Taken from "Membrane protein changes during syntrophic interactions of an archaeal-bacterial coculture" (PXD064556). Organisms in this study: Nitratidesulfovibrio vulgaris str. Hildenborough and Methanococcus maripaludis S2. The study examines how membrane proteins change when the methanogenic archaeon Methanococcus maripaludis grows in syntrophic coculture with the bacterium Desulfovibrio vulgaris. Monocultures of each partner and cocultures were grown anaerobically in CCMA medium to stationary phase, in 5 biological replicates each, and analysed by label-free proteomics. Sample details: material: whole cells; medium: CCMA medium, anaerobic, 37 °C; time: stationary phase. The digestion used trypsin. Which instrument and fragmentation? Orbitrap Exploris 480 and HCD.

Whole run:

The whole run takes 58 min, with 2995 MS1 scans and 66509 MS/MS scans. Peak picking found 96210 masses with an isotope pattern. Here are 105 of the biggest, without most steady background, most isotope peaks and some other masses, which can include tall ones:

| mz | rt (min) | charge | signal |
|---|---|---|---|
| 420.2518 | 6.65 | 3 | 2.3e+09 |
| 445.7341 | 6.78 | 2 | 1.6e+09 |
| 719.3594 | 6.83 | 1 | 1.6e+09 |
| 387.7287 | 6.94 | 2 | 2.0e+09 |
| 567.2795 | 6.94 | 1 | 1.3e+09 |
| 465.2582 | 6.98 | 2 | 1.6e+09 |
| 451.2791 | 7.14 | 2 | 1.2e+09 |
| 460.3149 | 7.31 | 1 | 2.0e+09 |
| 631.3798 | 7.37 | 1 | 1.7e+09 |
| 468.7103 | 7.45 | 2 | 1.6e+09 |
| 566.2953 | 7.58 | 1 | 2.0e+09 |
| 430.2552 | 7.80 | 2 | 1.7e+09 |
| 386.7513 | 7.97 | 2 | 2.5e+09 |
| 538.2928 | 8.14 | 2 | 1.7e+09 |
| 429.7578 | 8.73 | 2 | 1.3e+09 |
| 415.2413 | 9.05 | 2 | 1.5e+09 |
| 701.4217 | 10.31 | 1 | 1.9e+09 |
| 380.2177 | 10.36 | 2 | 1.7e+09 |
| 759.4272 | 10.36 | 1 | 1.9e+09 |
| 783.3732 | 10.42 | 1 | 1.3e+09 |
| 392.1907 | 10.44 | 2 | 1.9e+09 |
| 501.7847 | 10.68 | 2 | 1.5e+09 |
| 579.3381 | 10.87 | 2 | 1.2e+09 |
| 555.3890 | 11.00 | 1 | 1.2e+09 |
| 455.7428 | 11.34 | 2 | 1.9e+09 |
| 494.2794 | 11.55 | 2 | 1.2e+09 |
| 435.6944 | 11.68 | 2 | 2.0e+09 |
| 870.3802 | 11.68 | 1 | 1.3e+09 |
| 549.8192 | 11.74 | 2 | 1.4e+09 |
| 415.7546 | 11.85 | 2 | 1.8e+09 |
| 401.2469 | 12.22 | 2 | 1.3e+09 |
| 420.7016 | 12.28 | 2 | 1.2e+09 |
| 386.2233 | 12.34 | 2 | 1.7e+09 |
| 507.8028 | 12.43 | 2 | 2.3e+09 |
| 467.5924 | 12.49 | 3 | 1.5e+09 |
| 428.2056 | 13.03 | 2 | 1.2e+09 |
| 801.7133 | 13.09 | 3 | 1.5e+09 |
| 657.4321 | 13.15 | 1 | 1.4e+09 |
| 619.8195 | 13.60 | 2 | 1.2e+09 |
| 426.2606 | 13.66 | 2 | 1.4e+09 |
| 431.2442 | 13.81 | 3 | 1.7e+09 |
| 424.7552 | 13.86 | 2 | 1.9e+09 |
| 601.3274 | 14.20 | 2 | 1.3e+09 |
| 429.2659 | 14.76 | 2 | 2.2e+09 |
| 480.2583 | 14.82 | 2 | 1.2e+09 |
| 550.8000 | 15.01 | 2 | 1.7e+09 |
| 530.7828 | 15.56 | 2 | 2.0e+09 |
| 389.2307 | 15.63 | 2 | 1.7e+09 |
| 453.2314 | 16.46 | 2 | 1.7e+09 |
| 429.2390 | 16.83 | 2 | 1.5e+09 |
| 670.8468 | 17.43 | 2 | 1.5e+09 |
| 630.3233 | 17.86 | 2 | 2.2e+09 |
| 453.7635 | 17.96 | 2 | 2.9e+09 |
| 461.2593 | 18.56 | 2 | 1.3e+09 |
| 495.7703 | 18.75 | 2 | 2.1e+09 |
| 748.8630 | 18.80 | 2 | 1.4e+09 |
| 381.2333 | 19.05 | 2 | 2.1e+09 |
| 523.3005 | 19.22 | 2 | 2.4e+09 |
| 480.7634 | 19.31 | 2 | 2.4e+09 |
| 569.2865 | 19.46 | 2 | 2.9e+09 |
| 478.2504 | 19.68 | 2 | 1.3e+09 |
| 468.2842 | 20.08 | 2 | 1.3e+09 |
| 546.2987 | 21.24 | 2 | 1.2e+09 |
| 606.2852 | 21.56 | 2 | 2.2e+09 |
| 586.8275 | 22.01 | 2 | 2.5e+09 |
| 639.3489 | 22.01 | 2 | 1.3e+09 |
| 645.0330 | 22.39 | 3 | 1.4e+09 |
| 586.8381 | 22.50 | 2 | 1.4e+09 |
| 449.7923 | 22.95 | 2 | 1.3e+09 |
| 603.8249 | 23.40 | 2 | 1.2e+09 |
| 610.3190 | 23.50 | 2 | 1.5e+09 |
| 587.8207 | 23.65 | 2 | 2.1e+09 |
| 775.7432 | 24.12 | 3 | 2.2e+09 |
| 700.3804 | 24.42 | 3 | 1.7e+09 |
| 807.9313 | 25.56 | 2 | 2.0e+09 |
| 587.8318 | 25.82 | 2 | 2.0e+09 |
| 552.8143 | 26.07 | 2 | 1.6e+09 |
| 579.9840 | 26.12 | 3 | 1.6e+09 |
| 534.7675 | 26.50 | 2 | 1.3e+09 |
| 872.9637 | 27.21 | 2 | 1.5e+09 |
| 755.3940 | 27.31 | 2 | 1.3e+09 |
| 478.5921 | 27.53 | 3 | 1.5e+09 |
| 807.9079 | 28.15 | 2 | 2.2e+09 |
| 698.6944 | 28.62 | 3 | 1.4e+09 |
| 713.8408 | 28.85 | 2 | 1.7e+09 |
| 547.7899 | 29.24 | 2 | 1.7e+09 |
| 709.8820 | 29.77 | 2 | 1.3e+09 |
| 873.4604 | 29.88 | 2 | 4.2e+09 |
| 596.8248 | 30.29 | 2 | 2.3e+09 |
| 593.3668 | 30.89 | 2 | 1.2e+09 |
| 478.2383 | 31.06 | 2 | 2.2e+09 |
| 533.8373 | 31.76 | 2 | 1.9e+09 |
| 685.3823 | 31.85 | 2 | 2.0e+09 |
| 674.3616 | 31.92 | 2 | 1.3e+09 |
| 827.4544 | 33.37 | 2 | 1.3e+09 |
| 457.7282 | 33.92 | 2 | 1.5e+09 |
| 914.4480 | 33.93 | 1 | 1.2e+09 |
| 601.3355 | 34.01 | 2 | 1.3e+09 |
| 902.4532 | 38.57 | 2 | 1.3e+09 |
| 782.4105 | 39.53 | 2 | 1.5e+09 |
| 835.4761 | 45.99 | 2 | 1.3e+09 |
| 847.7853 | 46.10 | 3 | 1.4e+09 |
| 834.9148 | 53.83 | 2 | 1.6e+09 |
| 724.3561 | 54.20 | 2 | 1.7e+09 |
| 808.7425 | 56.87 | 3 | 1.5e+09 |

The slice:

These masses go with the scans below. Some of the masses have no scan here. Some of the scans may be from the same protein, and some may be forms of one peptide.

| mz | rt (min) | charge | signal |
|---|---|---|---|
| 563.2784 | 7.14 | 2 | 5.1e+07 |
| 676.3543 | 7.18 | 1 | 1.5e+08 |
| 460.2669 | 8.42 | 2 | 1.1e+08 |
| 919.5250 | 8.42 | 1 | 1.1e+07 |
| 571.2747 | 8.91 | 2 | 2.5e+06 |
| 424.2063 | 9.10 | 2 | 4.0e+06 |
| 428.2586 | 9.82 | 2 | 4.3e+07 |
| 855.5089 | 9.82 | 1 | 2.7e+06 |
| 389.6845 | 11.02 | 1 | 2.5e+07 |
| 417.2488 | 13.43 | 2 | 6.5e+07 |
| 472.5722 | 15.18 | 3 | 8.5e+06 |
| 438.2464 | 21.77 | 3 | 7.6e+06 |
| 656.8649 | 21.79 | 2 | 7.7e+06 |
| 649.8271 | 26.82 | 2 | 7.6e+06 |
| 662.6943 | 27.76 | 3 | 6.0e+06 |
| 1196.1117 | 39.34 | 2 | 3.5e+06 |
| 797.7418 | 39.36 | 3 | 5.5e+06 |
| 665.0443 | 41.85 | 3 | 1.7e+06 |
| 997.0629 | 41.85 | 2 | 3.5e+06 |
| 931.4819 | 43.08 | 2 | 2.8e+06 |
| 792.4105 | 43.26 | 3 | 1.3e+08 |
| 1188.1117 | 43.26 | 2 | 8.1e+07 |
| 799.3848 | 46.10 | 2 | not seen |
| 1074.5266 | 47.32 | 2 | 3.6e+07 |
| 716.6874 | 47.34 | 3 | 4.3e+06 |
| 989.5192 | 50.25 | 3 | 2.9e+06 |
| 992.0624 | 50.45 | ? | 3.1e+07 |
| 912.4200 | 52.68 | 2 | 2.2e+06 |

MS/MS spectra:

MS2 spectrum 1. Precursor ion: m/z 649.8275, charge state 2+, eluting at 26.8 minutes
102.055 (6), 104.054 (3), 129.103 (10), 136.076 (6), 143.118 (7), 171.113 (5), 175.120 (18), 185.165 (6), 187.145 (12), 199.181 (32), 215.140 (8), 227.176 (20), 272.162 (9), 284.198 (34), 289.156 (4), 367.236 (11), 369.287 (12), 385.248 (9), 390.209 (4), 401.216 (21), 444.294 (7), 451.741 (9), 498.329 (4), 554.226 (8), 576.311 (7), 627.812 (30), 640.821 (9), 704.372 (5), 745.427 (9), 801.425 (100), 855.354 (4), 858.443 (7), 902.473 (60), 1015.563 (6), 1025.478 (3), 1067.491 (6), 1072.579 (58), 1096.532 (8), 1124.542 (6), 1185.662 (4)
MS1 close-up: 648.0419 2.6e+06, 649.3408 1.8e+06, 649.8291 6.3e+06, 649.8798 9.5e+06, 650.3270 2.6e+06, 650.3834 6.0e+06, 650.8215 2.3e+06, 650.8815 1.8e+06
Rank 1: not identified
A peptide near this m/z would explain some peaks: ILGITPQSVSGAR, 2+, precursor 649.88. Ions: y1 175.12, b2 227.18, b3 284.20, y4 390.21, b5 498.33, y6 576.31, y7 704.37, y8 801.43, y9 902.47, y11 1072.58, y12 1185.66

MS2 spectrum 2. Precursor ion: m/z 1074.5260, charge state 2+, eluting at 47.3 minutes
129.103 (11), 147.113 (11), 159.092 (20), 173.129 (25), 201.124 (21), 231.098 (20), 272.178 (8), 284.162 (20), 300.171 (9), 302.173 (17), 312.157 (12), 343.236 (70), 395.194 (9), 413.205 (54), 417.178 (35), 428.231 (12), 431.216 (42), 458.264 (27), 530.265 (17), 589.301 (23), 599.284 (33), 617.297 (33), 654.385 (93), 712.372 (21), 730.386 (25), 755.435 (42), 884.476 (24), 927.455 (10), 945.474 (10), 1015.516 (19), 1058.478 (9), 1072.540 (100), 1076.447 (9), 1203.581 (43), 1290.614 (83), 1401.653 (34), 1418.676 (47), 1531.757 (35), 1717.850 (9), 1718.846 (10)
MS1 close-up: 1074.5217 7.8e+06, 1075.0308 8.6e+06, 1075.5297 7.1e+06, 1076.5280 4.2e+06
Rank 1: SITEWLQSMGMETPVDPVK
Match confidence: 99%
From: Rubredoxin-oxygen oxidoreductase (roO, Q726B7, Nitratidesulfovibrio vulgaris)
Assignments:
y1: 147.11
y3: 343.24
y4: 458.26
y6: 654.39
y7: 755.44
y8: 884.48
y9: 1015.52
y10: 1072.54
y11: 1203.58
y12: 1290.61
y13: 1418.68
y14: 1531.76
y15: 1717.85
b2: 201.12
b3: 302.17
b4: 431.22
b5: 617.30
b6: 730.39
b8: 945.47
y1-H2O: 129.10
y13-NH3: 1401.65
b3-H2O: 284.16
b4-H2O: 413.21
b5-H2O: 599.28
b6-H2O: 712.37
b8-H2O: 927.46
a2: 173.13
a5: 589.30
int. TE: 231.10
int. WL-CO: 272.18
int. WL: 300.17
int. PVD: 312.16
int. TEW: 417.18
int. WLQ: 428.23
int. ITEW: 530.27
Imm-W: 159.09
y15 iso1: 1718.85

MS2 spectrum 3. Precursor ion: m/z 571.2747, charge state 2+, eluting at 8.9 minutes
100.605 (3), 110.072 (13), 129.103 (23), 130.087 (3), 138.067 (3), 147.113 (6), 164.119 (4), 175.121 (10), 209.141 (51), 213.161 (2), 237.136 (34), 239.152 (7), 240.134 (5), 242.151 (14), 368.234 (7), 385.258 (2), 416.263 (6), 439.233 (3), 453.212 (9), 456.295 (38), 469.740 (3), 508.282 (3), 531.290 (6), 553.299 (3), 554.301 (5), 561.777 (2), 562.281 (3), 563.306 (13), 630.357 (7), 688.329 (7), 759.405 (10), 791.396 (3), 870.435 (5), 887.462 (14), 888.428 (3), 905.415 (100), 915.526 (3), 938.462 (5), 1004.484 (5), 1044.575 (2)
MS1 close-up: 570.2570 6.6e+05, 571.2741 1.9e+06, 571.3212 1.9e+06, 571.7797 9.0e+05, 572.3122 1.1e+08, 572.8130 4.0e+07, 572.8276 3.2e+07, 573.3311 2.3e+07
Rank 1: HVPTH(ox)DTYR
Match confidence: 35%
Close rivals: HVP(ox)THDTYR (confidence 10%); anything else (confidence 55%)
Positional isomers that this scan does not fully resolve.
From: Rubredoxin-oxygen oxidoreductase (roO, Q726B7, Nitratidesulfovibrio vulgaris), if the peptide is right
Assignments (first sequence):
y1: 175.12
y3: 439.23
y7: 905.42
y7^2+: 453.21
y8: 1004.48
b2: 237.14
a2: 209.14
Imm-H: 110.07

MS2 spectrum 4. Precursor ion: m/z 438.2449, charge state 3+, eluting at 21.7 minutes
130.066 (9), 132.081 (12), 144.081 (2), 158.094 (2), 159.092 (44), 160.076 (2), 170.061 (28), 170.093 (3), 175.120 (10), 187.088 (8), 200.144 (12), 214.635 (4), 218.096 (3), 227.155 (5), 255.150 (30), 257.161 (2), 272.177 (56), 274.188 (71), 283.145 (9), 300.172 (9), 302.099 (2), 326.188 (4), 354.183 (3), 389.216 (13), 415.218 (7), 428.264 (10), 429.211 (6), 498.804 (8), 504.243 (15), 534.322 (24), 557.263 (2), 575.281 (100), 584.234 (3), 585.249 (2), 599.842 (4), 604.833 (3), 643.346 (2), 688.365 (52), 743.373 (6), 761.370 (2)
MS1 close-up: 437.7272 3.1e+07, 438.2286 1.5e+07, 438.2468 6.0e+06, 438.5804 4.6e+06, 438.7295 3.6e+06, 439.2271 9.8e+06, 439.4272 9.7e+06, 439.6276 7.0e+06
Rank 1: NMALRGELPGVR
Match confidence: 99%
From: Small ribosomal subunit protein uS14 (rpsZ, Q72CG7, Nitratidesulfovibrio vulgaris)
Assignments:
y1: 175.12
y2: 274.19
y4: 428.26
y4^2+: 214.64
y9^2+: 498.80
y10^2+: 534.32
y11^2+: 599.84
y1-NH3: 158.09
y2-NH3: 257.16
a2: 218.10
Probable co-eluting peptide: WLADDVR, 2+, precursor 437.73. Ions: b2 300.17, y3 389.22, y4 504.24, y5 575.28, y6 688.37

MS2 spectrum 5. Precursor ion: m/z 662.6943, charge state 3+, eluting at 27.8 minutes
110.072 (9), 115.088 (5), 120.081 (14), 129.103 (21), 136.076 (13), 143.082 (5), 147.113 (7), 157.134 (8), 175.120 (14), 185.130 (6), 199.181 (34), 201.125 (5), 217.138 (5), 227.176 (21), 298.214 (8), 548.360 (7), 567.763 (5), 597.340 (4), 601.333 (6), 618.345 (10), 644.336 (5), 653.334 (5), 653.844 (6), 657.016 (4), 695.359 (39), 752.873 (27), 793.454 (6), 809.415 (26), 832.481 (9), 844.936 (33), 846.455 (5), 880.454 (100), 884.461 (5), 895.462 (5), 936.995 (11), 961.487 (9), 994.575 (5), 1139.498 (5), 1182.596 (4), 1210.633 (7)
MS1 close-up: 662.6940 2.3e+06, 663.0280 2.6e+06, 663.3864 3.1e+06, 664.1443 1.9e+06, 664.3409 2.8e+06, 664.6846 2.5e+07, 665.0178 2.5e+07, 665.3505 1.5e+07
Rank 1: LLAALDGMGYRQPTPVQR
Match confidence: 90%
From: ATP-dependent RNA helicase RhlE (rhlE, Q72AL0, Nitratidesulfovibrio vulgaris)
Assignments:
y1: 175.12
y10^2+: 601.33
y12^2+: 695.36
y13^2+: 752.87
y14^2+: 809.42
y15^2+: 844.94
y16^2+: 880.45
y17^2+: 937.00
b2: 227.18
b3: 298.21
a2: 199.18
precursor-NH3^3+: 657.02
int. AA-CO: 115.09
int. AA: 143.08
int. LA-CO: 157.13
int. LA: 185.13
Imm-Y: 136.08

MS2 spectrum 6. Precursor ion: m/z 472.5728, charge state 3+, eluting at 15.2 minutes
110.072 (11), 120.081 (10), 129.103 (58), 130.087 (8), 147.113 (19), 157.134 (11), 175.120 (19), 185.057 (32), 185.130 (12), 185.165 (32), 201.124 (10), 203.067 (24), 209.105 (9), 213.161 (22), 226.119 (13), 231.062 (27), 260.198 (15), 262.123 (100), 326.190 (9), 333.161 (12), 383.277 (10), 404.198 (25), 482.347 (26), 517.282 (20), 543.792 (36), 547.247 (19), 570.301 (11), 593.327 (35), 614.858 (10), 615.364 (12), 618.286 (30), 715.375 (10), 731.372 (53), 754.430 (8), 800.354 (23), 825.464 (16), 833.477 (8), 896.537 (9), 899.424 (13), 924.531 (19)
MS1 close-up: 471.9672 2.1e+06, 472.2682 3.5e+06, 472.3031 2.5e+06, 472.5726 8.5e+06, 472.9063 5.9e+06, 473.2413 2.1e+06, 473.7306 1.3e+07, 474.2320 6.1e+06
Rank 1: no reliable match

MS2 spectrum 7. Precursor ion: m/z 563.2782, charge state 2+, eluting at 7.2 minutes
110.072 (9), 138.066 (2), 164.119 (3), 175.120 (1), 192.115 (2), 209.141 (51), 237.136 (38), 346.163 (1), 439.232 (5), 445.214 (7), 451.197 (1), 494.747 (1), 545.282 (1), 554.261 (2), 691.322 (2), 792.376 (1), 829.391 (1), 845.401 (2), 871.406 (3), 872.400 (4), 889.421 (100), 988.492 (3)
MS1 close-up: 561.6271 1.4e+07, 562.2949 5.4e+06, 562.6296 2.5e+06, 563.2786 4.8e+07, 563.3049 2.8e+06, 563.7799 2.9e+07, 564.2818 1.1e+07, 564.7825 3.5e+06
Rank 1: HVPTHDTYR
Match confidence: 99%
From: Rubredoxin-oxygen oxidoreductase (roO, Q726B7, Nitratidesulfovibrio vulgaris)
Assignments:
y1: 175.12
y3: 439.23
y4: 554.26
y5: 691.32
y5^2+: 346.16
y7: 889.42
y7^2+: 445.21
y8: 988.49
y8^2+: 494.75
b2: 237.14
y7-H2O: 871.41
y7-NH3: 872.40
a2: 209.14
int. PTHD: 451.20
Imm-H: 110.07

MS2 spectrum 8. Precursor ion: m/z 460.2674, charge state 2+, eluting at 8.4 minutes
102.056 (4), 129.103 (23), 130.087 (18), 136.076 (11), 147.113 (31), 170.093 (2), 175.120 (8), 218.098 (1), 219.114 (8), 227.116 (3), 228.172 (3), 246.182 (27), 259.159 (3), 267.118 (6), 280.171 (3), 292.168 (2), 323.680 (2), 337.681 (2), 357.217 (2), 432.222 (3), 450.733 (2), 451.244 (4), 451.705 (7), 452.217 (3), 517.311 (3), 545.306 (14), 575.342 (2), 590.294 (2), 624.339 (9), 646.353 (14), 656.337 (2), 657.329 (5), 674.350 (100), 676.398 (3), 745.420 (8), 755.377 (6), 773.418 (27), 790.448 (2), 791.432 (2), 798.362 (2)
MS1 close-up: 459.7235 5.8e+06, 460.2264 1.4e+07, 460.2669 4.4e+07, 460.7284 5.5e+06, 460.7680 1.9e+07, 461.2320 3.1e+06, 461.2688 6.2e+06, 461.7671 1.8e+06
Rank 1: SRTSLEVK
Match confidence: 99%
From: Small ribosomal subunit protein uS14 (rpsZ, Q72CG7, Nitratidesulfovibrio vulgaris)
Assignments:
y1: 147.11
y2: 246.18
y5: 575.34
b4: 432.22
b5: 545.31
b6: 674.35
b6^2+: 337.68
b7: 773.42
y1-H2O: 129.10
y1-NH3: 130.09
y2-H2O: 228.17
y3-H2O: 357.22
b2-NH3: 227.12
b6-H2O: 656.34
b6-NH3: 657.33
a5: 517.31
a6: 646.35
a7: 745.42
Imm-E: 102.06

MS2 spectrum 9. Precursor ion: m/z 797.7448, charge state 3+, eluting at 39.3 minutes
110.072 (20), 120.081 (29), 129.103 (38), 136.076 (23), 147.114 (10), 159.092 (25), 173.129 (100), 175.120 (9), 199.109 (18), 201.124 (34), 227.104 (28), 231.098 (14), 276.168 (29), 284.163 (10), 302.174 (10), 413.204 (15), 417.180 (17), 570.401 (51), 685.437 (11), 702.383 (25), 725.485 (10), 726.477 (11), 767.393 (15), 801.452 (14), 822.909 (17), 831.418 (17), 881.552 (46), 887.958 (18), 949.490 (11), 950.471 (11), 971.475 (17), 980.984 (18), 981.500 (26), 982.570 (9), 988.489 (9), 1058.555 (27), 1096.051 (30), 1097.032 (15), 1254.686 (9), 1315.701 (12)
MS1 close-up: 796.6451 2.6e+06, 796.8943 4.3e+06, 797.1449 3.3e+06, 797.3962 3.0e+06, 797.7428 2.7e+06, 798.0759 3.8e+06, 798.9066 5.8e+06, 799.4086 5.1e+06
Compared with scan 2, the neutral mass is about 243.18 Da heavier. Recurring here: that scan's b2, b3 and y1. Shifted by that mass: that scan's y10 to 1315.70 (y12 here).
Rank 1: SITEWLQSMGM(ox)ETPVDPVKVK
Match confidence: 95%
From: Rubredoxin-oxygen oxidoreductase (roO, Q726B7, Nitratidesulfovibrio vulgaris)
Assignments:
y1: 147.11
y5: 570.40
y6: 685.44
y8: 881.55
y12: 1315.70
y14^2+: 767.39
y15^2+: 831.42
y16^2+: 887.96
y19^2+: 1096.05
b2: 201.12
b3: 302.17
y1-H2O: 129.10
y15-NH3^2+: 822.91
b3-H2O: 284.16
b4-H2O: 413.20
a2: 173.13
int. TP: 199.11
int. TE: 231.10
int. TEW: 417.18
Imm-W: 159.09

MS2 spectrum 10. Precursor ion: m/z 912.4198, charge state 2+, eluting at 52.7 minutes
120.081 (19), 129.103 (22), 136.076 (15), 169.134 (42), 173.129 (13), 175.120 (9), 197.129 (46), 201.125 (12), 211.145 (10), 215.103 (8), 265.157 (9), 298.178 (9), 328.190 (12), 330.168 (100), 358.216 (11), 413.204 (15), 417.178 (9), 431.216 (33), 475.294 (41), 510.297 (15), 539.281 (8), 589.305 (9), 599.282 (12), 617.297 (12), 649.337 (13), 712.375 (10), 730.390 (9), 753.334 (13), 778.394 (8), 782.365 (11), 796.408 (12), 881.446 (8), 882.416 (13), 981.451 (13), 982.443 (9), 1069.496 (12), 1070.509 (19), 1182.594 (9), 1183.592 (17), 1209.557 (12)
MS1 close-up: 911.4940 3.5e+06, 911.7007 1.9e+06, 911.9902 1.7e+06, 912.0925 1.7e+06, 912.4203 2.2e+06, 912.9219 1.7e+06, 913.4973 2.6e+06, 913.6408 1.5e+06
Against scan 2, this peptide measures about 324.21 Da lighter. Shared peaks include scan 2's b2, b4, b5 and b6. Moved by the same mass: that scan's y6 to 330.17 (y3 here).
Rank 1: SITEWLQSMGMETPVD
Match confidence: 85%
Close rivals: anything else (confidence 15%)
From: Rubredoxin-oxygen oxidoreductase (roO, Q726B7, Nitratidesulfovibrio vulgaris)
Assignments:
y3: 330.17
b2: 201.13
b4: 431.22
b5: 617.30
b6: 730.39
y2-H2O: 215.10
b4-H2O: 413.20
b5-H2O: 599.28
b6-H2O: 712.38
a2: 173.13
a5: 589.31
int. TPV: 298.18
int. TEW: 417.18

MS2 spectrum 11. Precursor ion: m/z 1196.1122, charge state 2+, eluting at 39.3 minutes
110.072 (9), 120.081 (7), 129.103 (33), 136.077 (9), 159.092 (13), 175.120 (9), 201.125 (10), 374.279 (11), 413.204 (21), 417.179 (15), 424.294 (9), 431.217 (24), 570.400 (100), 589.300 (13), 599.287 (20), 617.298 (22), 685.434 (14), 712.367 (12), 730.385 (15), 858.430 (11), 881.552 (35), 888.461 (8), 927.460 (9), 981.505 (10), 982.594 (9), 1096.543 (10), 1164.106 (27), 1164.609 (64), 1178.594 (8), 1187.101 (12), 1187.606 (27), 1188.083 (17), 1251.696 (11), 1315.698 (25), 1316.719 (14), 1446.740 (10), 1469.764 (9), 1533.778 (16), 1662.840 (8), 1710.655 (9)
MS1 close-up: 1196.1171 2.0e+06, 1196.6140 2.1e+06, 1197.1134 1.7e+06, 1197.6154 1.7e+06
The same neutral mass as scan 9, in a different charge state and at about the same time. Shared peaks include scan 9's b2, y5, y6, y8 and y12.
Rank 1: SITEWLQSMGM(ox)ETPVDPVKVK
Match confidence: 98%
From: Rubredoxin-oxygen oxidoreductase (roO, Q726B7, Nitratidesulfovibrio vulgaris)
Assignments:
y3: 374.28
y5: 570.40
y6: 685.43
y8: 881.55
y9: 982.59
y12: 1315.70
y13: 1446.74
y14: 1533.78
b2: 201.13
b4: 431.22
b5: 617.30
b6: 730.39
y1-H2O: 129.10
y12-CH4SO: 1251.70
b4-H2O: 413.20
b5-H2O: 599.29
b6-H2O: 712.37
b8-H2O: 927.46
a5: 589.30
precursor-CH4SO^2+: 1164.11
precursor-H2O^2+: 1187.10
precursor-NH3^2+: 1187.61
int. TEW: 417.18
int. PVKV: 424.29
Imm-W: 159.09
precursor-CH4SO^2+ iso1: 1164.61

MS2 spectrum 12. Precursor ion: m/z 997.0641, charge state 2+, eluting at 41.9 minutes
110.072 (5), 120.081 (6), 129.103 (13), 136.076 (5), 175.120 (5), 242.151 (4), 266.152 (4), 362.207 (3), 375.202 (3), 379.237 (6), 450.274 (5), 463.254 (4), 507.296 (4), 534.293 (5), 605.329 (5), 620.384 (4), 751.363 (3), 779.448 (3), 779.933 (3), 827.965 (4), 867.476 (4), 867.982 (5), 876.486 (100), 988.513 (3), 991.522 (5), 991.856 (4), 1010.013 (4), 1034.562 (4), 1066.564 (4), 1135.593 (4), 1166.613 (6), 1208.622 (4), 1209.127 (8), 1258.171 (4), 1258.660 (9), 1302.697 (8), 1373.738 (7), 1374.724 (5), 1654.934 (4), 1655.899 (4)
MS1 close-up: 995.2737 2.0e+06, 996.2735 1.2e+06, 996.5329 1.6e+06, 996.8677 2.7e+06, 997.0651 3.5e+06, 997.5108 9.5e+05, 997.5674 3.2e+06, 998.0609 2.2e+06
Rank 1: GAIPPALAGEDVLALAATGTGK
Match confidence: 90%
From: ATP-dependent RNA helicase RhlE (rhlE, Q72AL0, Nitratidesulfovibrio vulgaris)
Assignments:
y4: 362.21
y5: 463.25
y6: 534.29
y7: 605.33
y14: 1302.70
y15: 1373.74
y18^2+: 827.97
y19^2+: 876.49
b3: 242.15
b6: 507.30
b7: 620.38
y1-H2O: 129.10
y19-H2O^2+: 867.48
y19-NH3^2+: 867.98
int. PPA: 266.15
int. AIPP: 379.24
int. PPALA: 450.27

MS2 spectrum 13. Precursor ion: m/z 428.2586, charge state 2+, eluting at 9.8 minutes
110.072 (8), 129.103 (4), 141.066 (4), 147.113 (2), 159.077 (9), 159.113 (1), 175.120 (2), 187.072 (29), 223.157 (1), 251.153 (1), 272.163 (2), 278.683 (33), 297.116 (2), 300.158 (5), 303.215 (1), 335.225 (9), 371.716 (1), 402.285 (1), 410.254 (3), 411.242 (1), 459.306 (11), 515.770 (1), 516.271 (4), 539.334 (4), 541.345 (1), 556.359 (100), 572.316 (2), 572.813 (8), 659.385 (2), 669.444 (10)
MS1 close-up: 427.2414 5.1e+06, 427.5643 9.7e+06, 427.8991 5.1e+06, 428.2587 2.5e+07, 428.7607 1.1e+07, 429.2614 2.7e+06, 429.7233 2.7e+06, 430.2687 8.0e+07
Rank 1: GELPGVRK
Match confidence: 99%
From: Small ribosomal subunit protein uS14 (rpsZ, Q72CG7, Nitratidesulfovibrio vulgaris)
Assignments:
y1: 147.11
y2: 303.22
y3: 402.29
y4: 459.31
y5: 556.36
y5^2+: 278.68
y6: 669.44
y6^2+: 335.23
b2: 187.07
b3: 300.16
y1-H2O: 129.10
y5-NH3: 539.33
a2: 159.08
a3: 272.16
int. PGVR: 410.25

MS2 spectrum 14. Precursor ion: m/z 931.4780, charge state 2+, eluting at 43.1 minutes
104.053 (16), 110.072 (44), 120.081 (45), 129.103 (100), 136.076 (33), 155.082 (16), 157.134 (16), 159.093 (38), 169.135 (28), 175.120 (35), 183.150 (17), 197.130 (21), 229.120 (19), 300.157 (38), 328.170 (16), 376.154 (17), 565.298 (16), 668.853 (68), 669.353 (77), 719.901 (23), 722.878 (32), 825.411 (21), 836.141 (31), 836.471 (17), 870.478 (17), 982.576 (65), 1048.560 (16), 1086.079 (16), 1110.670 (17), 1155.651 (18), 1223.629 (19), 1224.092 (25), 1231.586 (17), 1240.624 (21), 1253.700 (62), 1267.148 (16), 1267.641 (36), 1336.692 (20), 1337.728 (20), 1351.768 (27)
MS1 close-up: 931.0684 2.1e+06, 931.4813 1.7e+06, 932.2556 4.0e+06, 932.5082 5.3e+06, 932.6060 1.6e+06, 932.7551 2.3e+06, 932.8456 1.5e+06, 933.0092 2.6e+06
Rank 1: no reliable match

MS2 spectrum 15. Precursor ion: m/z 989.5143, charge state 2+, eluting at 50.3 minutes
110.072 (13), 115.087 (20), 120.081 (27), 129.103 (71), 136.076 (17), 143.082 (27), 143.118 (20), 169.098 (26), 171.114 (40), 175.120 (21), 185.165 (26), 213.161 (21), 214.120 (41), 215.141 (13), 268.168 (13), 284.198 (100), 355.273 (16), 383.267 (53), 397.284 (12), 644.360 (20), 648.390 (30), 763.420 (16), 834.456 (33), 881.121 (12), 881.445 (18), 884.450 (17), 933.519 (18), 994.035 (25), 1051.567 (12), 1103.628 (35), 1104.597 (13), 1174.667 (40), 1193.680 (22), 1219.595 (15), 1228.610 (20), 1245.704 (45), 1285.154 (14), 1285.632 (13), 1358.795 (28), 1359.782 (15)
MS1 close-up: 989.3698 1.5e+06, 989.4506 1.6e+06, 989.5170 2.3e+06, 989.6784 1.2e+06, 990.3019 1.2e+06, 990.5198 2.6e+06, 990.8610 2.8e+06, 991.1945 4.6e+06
Rank 1: none found

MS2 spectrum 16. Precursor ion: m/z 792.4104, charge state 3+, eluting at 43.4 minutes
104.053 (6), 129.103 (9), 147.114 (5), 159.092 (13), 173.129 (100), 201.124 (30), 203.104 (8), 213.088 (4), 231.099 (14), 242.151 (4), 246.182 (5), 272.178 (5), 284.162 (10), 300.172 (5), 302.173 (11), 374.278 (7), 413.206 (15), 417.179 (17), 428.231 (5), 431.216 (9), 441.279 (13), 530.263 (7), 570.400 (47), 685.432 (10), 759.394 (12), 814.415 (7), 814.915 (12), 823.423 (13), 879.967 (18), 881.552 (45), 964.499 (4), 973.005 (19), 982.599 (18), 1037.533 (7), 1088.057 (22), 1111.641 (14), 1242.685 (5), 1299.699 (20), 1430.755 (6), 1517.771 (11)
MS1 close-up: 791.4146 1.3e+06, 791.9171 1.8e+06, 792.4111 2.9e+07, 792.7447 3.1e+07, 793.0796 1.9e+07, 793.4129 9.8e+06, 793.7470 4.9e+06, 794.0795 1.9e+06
Compared with scan 11, this peptide measures about 16.00 Da lighter. Shared peaks include that scan's b2, b4, y3, y5, y6, y8 and y9. Moved by the same mass: scan 11's y12 to 1299.70, y13 to 1430.76, y14 to 1517.77.
Rank 1: SITEWLQSMGMETPVDPVKVK
Match confidence: 99%
From: Rubredoxin-oxygen oxidoreductase (roO, Q726B7, Nitratidesulfovibrio vulgaris)
Assignments:
y1: 147.11
y2: 246.18
y3: 374.28
y5: 570.40
y6: 685.43
y8: 881.55
y8^2+: 441.28
y9: 982.60
y10: 1111.64
y11: 1242.69
y12: 1299.70
y13: 1430.76
y14: 1517.77
y14^2+: 759.39
y15^2+: 823.42
y16^2+: 879.97
y17^2+: 973.01
y18^2+: 1037.53
y19^2+: 1088.06
b2: 201.12
b3: 302.17
b4: 431.22
y1-H2O: 129.10
y15-H2O^2+: 814.42
y15-NH3^2+: 814.92
y17-NH3^2+: 964.50
b3-H2O: 284.16
b4-H2O: 413.21
a2: 173.13
int. TE-CO: 203.10
int. DP: 213.09
int. TE: 231.10
int. LQ: 242.15
int. WL-CO: 272.18
int. WL: 300.17
int. TEW: 417.18
int. WLQ: 428.23
int. ITEW: 530.26
Imm-M: 104.05
Imm-W: 159.09

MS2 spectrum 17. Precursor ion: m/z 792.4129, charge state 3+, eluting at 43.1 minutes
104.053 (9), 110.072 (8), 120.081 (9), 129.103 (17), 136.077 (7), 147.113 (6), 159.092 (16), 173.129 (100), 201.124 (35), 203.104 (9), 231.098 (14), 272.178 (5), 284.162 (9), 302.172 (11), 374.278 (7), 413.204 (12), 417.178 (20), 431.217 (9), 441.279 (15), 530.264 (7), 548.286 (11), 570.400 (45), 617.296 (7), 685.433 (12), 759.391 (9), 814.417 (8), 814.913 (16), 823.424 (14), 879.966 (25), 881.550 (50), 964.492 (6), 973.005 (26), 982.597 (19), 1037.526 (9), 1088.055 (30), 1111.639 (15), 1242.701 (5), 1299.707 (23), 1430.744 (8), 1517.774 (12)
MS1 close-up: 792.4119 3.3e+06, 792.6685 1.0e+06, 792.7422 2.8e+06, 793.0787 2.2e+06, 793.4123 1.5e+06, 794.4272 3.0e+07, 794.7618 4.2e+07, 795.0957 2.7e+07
The same precursor as scan 16 and at about the same time. The peaks in common include scan 16's y13, y14, y14^2+, y15^2+, y16^2+, y17^2+, y18^2+ and y19^2+.
Rank 1: SITEWLQSMGMETPVDPVKVK
Match confidence: 99%
From: Rubredoxin-oxygen oxidoreductase (roO, Q726B7, Nitratidesulfovibrio vulgaris)
Assignments:
y1: 147.11
y3: 374.28
y5: 570.40
y6: 685.43
y8: 881.55
y8^2+: 441.28
y9: 982.60
y10: 1111.64
y12: 1299.71
y13: 1430.74
y14: 1517.77
y14^2+: 759.39
y15^2+: 823.42
y16^2+: 879.97
y17^2+: 973.01
y18^2+: 1037.53
y19^2+: 1088.06
b2: 201.12
b3: 302.17
b4: 431.22
b5: 617.30
y1-H2O: 129.10
y15-H2O^2+: 814.42
y15-NH3^2+: 814.91
y17-NH3^2+: 964.49
b3-H2O: 284.16
b4-H2O: 413.20
a2: 173.13
int. TE-CO: 203.10
int. TE: 231.10
int. TEW: 417.18
int. ITEW: 530.26
Imm-M: 104.05
Imm-W: 159.09

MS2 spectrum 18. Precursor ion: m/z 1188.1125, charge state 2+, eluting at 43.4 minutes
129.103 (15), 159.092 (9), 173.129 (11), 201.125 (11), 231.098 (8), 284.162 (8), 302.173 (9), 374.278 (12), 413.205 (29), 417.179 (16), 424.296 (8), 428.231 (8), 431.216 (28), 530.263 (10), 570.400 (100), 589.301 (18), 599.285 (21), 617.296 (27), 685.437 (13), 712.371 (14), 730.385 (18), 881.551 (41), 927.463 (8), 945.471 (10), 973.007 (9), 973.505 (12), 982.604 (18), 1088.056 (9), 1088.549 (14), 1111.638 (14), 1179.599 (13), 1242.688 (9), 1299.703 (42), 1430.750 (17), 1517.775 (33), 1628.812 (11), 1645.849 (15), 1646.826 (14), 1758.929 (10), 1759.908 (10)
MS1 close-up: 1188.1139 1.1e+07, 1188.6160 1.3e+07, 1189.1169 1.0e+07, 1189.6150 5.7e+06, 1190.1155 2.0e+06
Same neutral mass as scan 16, at another charge and at about the same time. The peaks in common include that scan's y9, y10, y11, y12, y13, y14, y17^2+ and y19^2+.
Rank 1: SITEWLQSMGMETPVDPVKVK
Match confidence: 99%
From: Rubredoxin-oxygen oxidoreductase (roO, Q726B7, Nitratidesulfovibrio vulgaris)
Assignments:
y3: 374.28
y5: 570.40
y6: 685.44
y8: 881.55
y9: 982.60
y10: 1111.64
y11: 1242.69
y12: 1299.70
y13: 1430.75
y14: 1517.78
y15: 1645.85
y16: 1758.93
y17^2+: 973.01
y19^2+: 1088.06
b2: 201.13
b3: 302.17
b4: 431.22
b5: 617.30
b6: 730.39
b8: 945.47
y1-H2O: 129.10
y15-NH3: 1628.81
b3-H2O: 284.16
b4-H2O: 413.21
b5-H2O: 599.29
b6-H2O: 712.37
b8-H2O: 927.46
a2: 173.13
a5: 589.30
precursor-NH3^2+: 1179.60
int. TE: 231.10
int. TEW: 417.18
int. PVKV: 424.30
int. WLQ: 428.23
int. ITEW: 530.26
Imm-W: 159.09
y17^2+ iso1: 973.51
y19^2+ iso1: 1088.55

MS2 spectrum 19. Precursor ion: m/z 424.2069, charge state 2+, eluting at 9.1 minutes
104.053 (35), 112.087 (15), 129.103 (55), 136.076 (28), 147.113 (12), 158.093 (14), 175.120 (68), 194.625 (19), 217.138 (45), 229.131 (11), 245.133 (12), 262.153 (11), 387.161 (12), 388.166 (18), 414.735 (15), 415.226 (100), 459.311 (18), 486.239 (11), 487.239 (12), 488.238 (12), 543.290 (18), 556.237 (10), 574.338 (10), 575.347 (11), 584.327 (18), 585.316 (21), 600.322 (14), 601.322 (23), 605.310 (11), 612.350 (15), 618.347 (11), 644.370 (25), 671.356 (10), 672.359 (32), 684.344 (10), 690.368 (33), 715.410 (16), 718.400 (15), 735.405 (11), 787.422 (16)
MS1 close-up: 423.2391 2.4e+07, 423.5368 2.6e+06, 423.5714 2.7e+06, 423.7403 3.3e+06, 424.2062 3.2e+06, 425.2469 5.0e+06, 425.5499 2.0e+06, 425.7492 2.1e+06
Rank 1: not identified

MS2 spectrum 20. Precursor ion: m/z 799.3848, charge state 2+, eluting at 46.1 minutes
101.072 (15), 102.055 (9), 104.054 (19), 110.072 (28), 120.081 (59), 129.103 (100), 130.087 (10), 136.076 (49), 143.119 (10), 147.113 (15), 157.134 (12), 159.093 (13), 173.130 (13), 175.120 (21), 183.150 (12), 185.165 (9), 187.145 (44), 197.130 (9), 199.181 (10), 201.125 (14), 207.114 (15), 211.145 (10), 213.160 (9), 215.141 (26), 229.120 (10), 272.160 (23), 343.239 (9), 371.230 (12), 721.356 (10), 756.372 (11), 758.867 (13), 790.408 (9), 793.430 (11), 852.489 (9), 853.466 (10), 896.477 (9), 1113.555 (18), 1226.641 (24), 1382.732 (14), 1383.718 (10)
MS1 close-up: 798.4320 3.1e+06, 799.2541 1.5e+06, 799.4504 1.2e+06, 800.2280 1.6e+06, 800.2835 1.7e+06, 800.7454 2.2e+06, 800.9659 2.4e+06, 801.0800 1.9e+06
Rank 1: no peptide assigned

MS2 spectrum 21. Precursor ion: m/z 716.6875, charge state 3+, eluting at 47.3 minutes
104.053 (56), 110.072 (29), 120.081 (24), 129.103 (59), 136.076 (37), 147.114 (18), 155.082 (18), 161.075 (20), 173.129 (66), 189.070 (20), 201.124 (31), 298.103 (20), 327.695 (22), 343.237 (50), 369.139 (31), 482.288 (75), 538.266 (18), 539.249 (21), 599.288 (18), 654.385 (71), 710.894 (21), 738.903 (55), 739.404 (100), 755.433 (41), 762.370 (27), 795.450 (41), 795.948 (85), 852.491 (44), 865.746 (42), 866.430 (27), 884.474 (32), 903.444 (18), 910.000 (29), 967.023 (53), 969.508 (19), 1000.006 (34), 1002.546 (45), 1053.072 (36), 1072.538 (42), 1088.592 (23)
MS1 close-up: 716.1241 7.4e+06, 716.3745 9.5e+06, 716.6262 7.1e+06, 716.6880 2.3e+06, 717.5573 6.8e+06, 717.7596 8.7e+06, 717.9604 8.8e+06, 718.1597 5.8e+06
Same neutral mass as scan 2, at another charge and at about the same time. Recurring here: that scan's b2, y1, y3, y6, y7, y8 and y10.
Rank 1: SITEWLQSMGMETPVDPVK
Match confidence: 90%
From: Rubredoxin-oxygen oxidoreductase (roO, Q726B7, Nitratidesulfovibrio vulgaris)
Assignments:
y1: 147.11
y3: 343.24
y6: 654.39
y6^2+: 327.70
y7: 755.43
y8: 884.47
y10: 1072.54
b2: 201.12
y1-H2O: 129.10
b5-H2O: 599.29
a2: 173.13
Imm-M: 104.05

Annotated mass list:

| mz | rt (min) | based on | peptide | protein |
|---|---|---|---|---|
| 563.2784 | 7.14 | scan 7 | HVPTHDTYR | roO |
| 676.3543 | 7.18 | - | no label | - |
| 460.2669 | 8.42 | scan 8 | SRTSLEVK | rpsZ |
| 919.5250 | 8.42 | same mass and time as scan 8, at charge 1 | SRTSLEVK | rpsZ |
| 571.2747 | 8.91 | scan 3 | HVPTH(ox)DTYR (only a guess) | roO, if the peptide is right |
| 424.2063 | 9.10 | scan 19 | no label | - |
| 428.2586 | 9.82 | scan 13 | GELPGVRK | rpsZ |
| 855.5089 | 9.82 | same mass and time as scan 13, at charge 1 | GELPGVRK | rpsZ |
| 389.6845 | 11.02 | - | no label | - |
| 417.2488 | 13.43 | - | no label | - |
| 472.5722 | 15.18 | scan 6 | no label | - |
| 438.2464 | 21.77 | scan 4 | NMALRGELPGVR | rpsZ |
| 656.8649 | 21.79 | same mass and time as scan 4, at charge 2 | NMALRGELPGVR | rpsZ |
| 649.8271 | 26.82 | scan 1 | no label | - |
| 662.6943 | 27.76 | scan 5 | LLAALDGMGYRQPTPVQR | rhlE |
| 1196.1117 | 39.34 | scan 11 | SITEWLQSMGM(ox)ETPVDPVKVK | roO |
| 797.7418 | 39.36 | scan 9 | SITEWLQSMGM(ox)ETPVDPVKVK | roO |
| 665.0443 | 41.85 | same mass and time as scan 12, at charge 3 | GAIPPALAGEDVLALAATGTGK | rhlE |
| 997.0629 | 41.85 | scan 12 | GAIPPALAGEDVLALAATGTGK | rhlE |
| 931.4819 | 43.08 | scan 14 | no label | - |
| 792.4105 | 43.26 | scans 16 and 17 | SITEWLQSMGMETPVDPVKVK | roO |
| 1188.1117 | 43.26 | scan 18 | SITEWLQSMGMETPVDPVKVK | roO |
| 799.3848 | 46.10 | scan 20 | no label | - |
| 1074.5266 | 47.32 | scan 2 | SITEWLQSMGMETPVDPVK | roO |
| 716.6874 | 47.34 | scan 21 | SITEWLQSMGMETPVDPVK | roO |
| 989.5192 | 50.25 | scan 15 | no label | - |
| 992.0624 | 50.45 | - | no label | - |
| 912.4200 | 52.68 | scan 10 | SITEWLQSMGMETPVD | roO |

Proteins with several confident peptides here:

- Scans 2, 7, 9, 10, 11, 16, 17, 18 and 21: 4 peptides of Rubredoxin-oxygen oxidoreductase (roO, Q726B7, Nitratidesulfovibrio vulgaris). These scans cover residues 354-383 of its 402 residues. Scan 3 may belong here too.
- Scans 4, 8 and 13: 3 peptides of Small ribosomal subunit protein uS14 (rpsZ, Q72CG7, Nitratidesulfovibrio vulgaris). These scans cover residues 2-9 and 46-58 of its 61 residues.
- Scans 5 and 12: 2 peptides of ATP-dependent RNA helicase RhlE (rhlE, Q72AL0, Nitratidesulfovibrio vulgaris). These scans cover residues 12-51 of its 462 residues.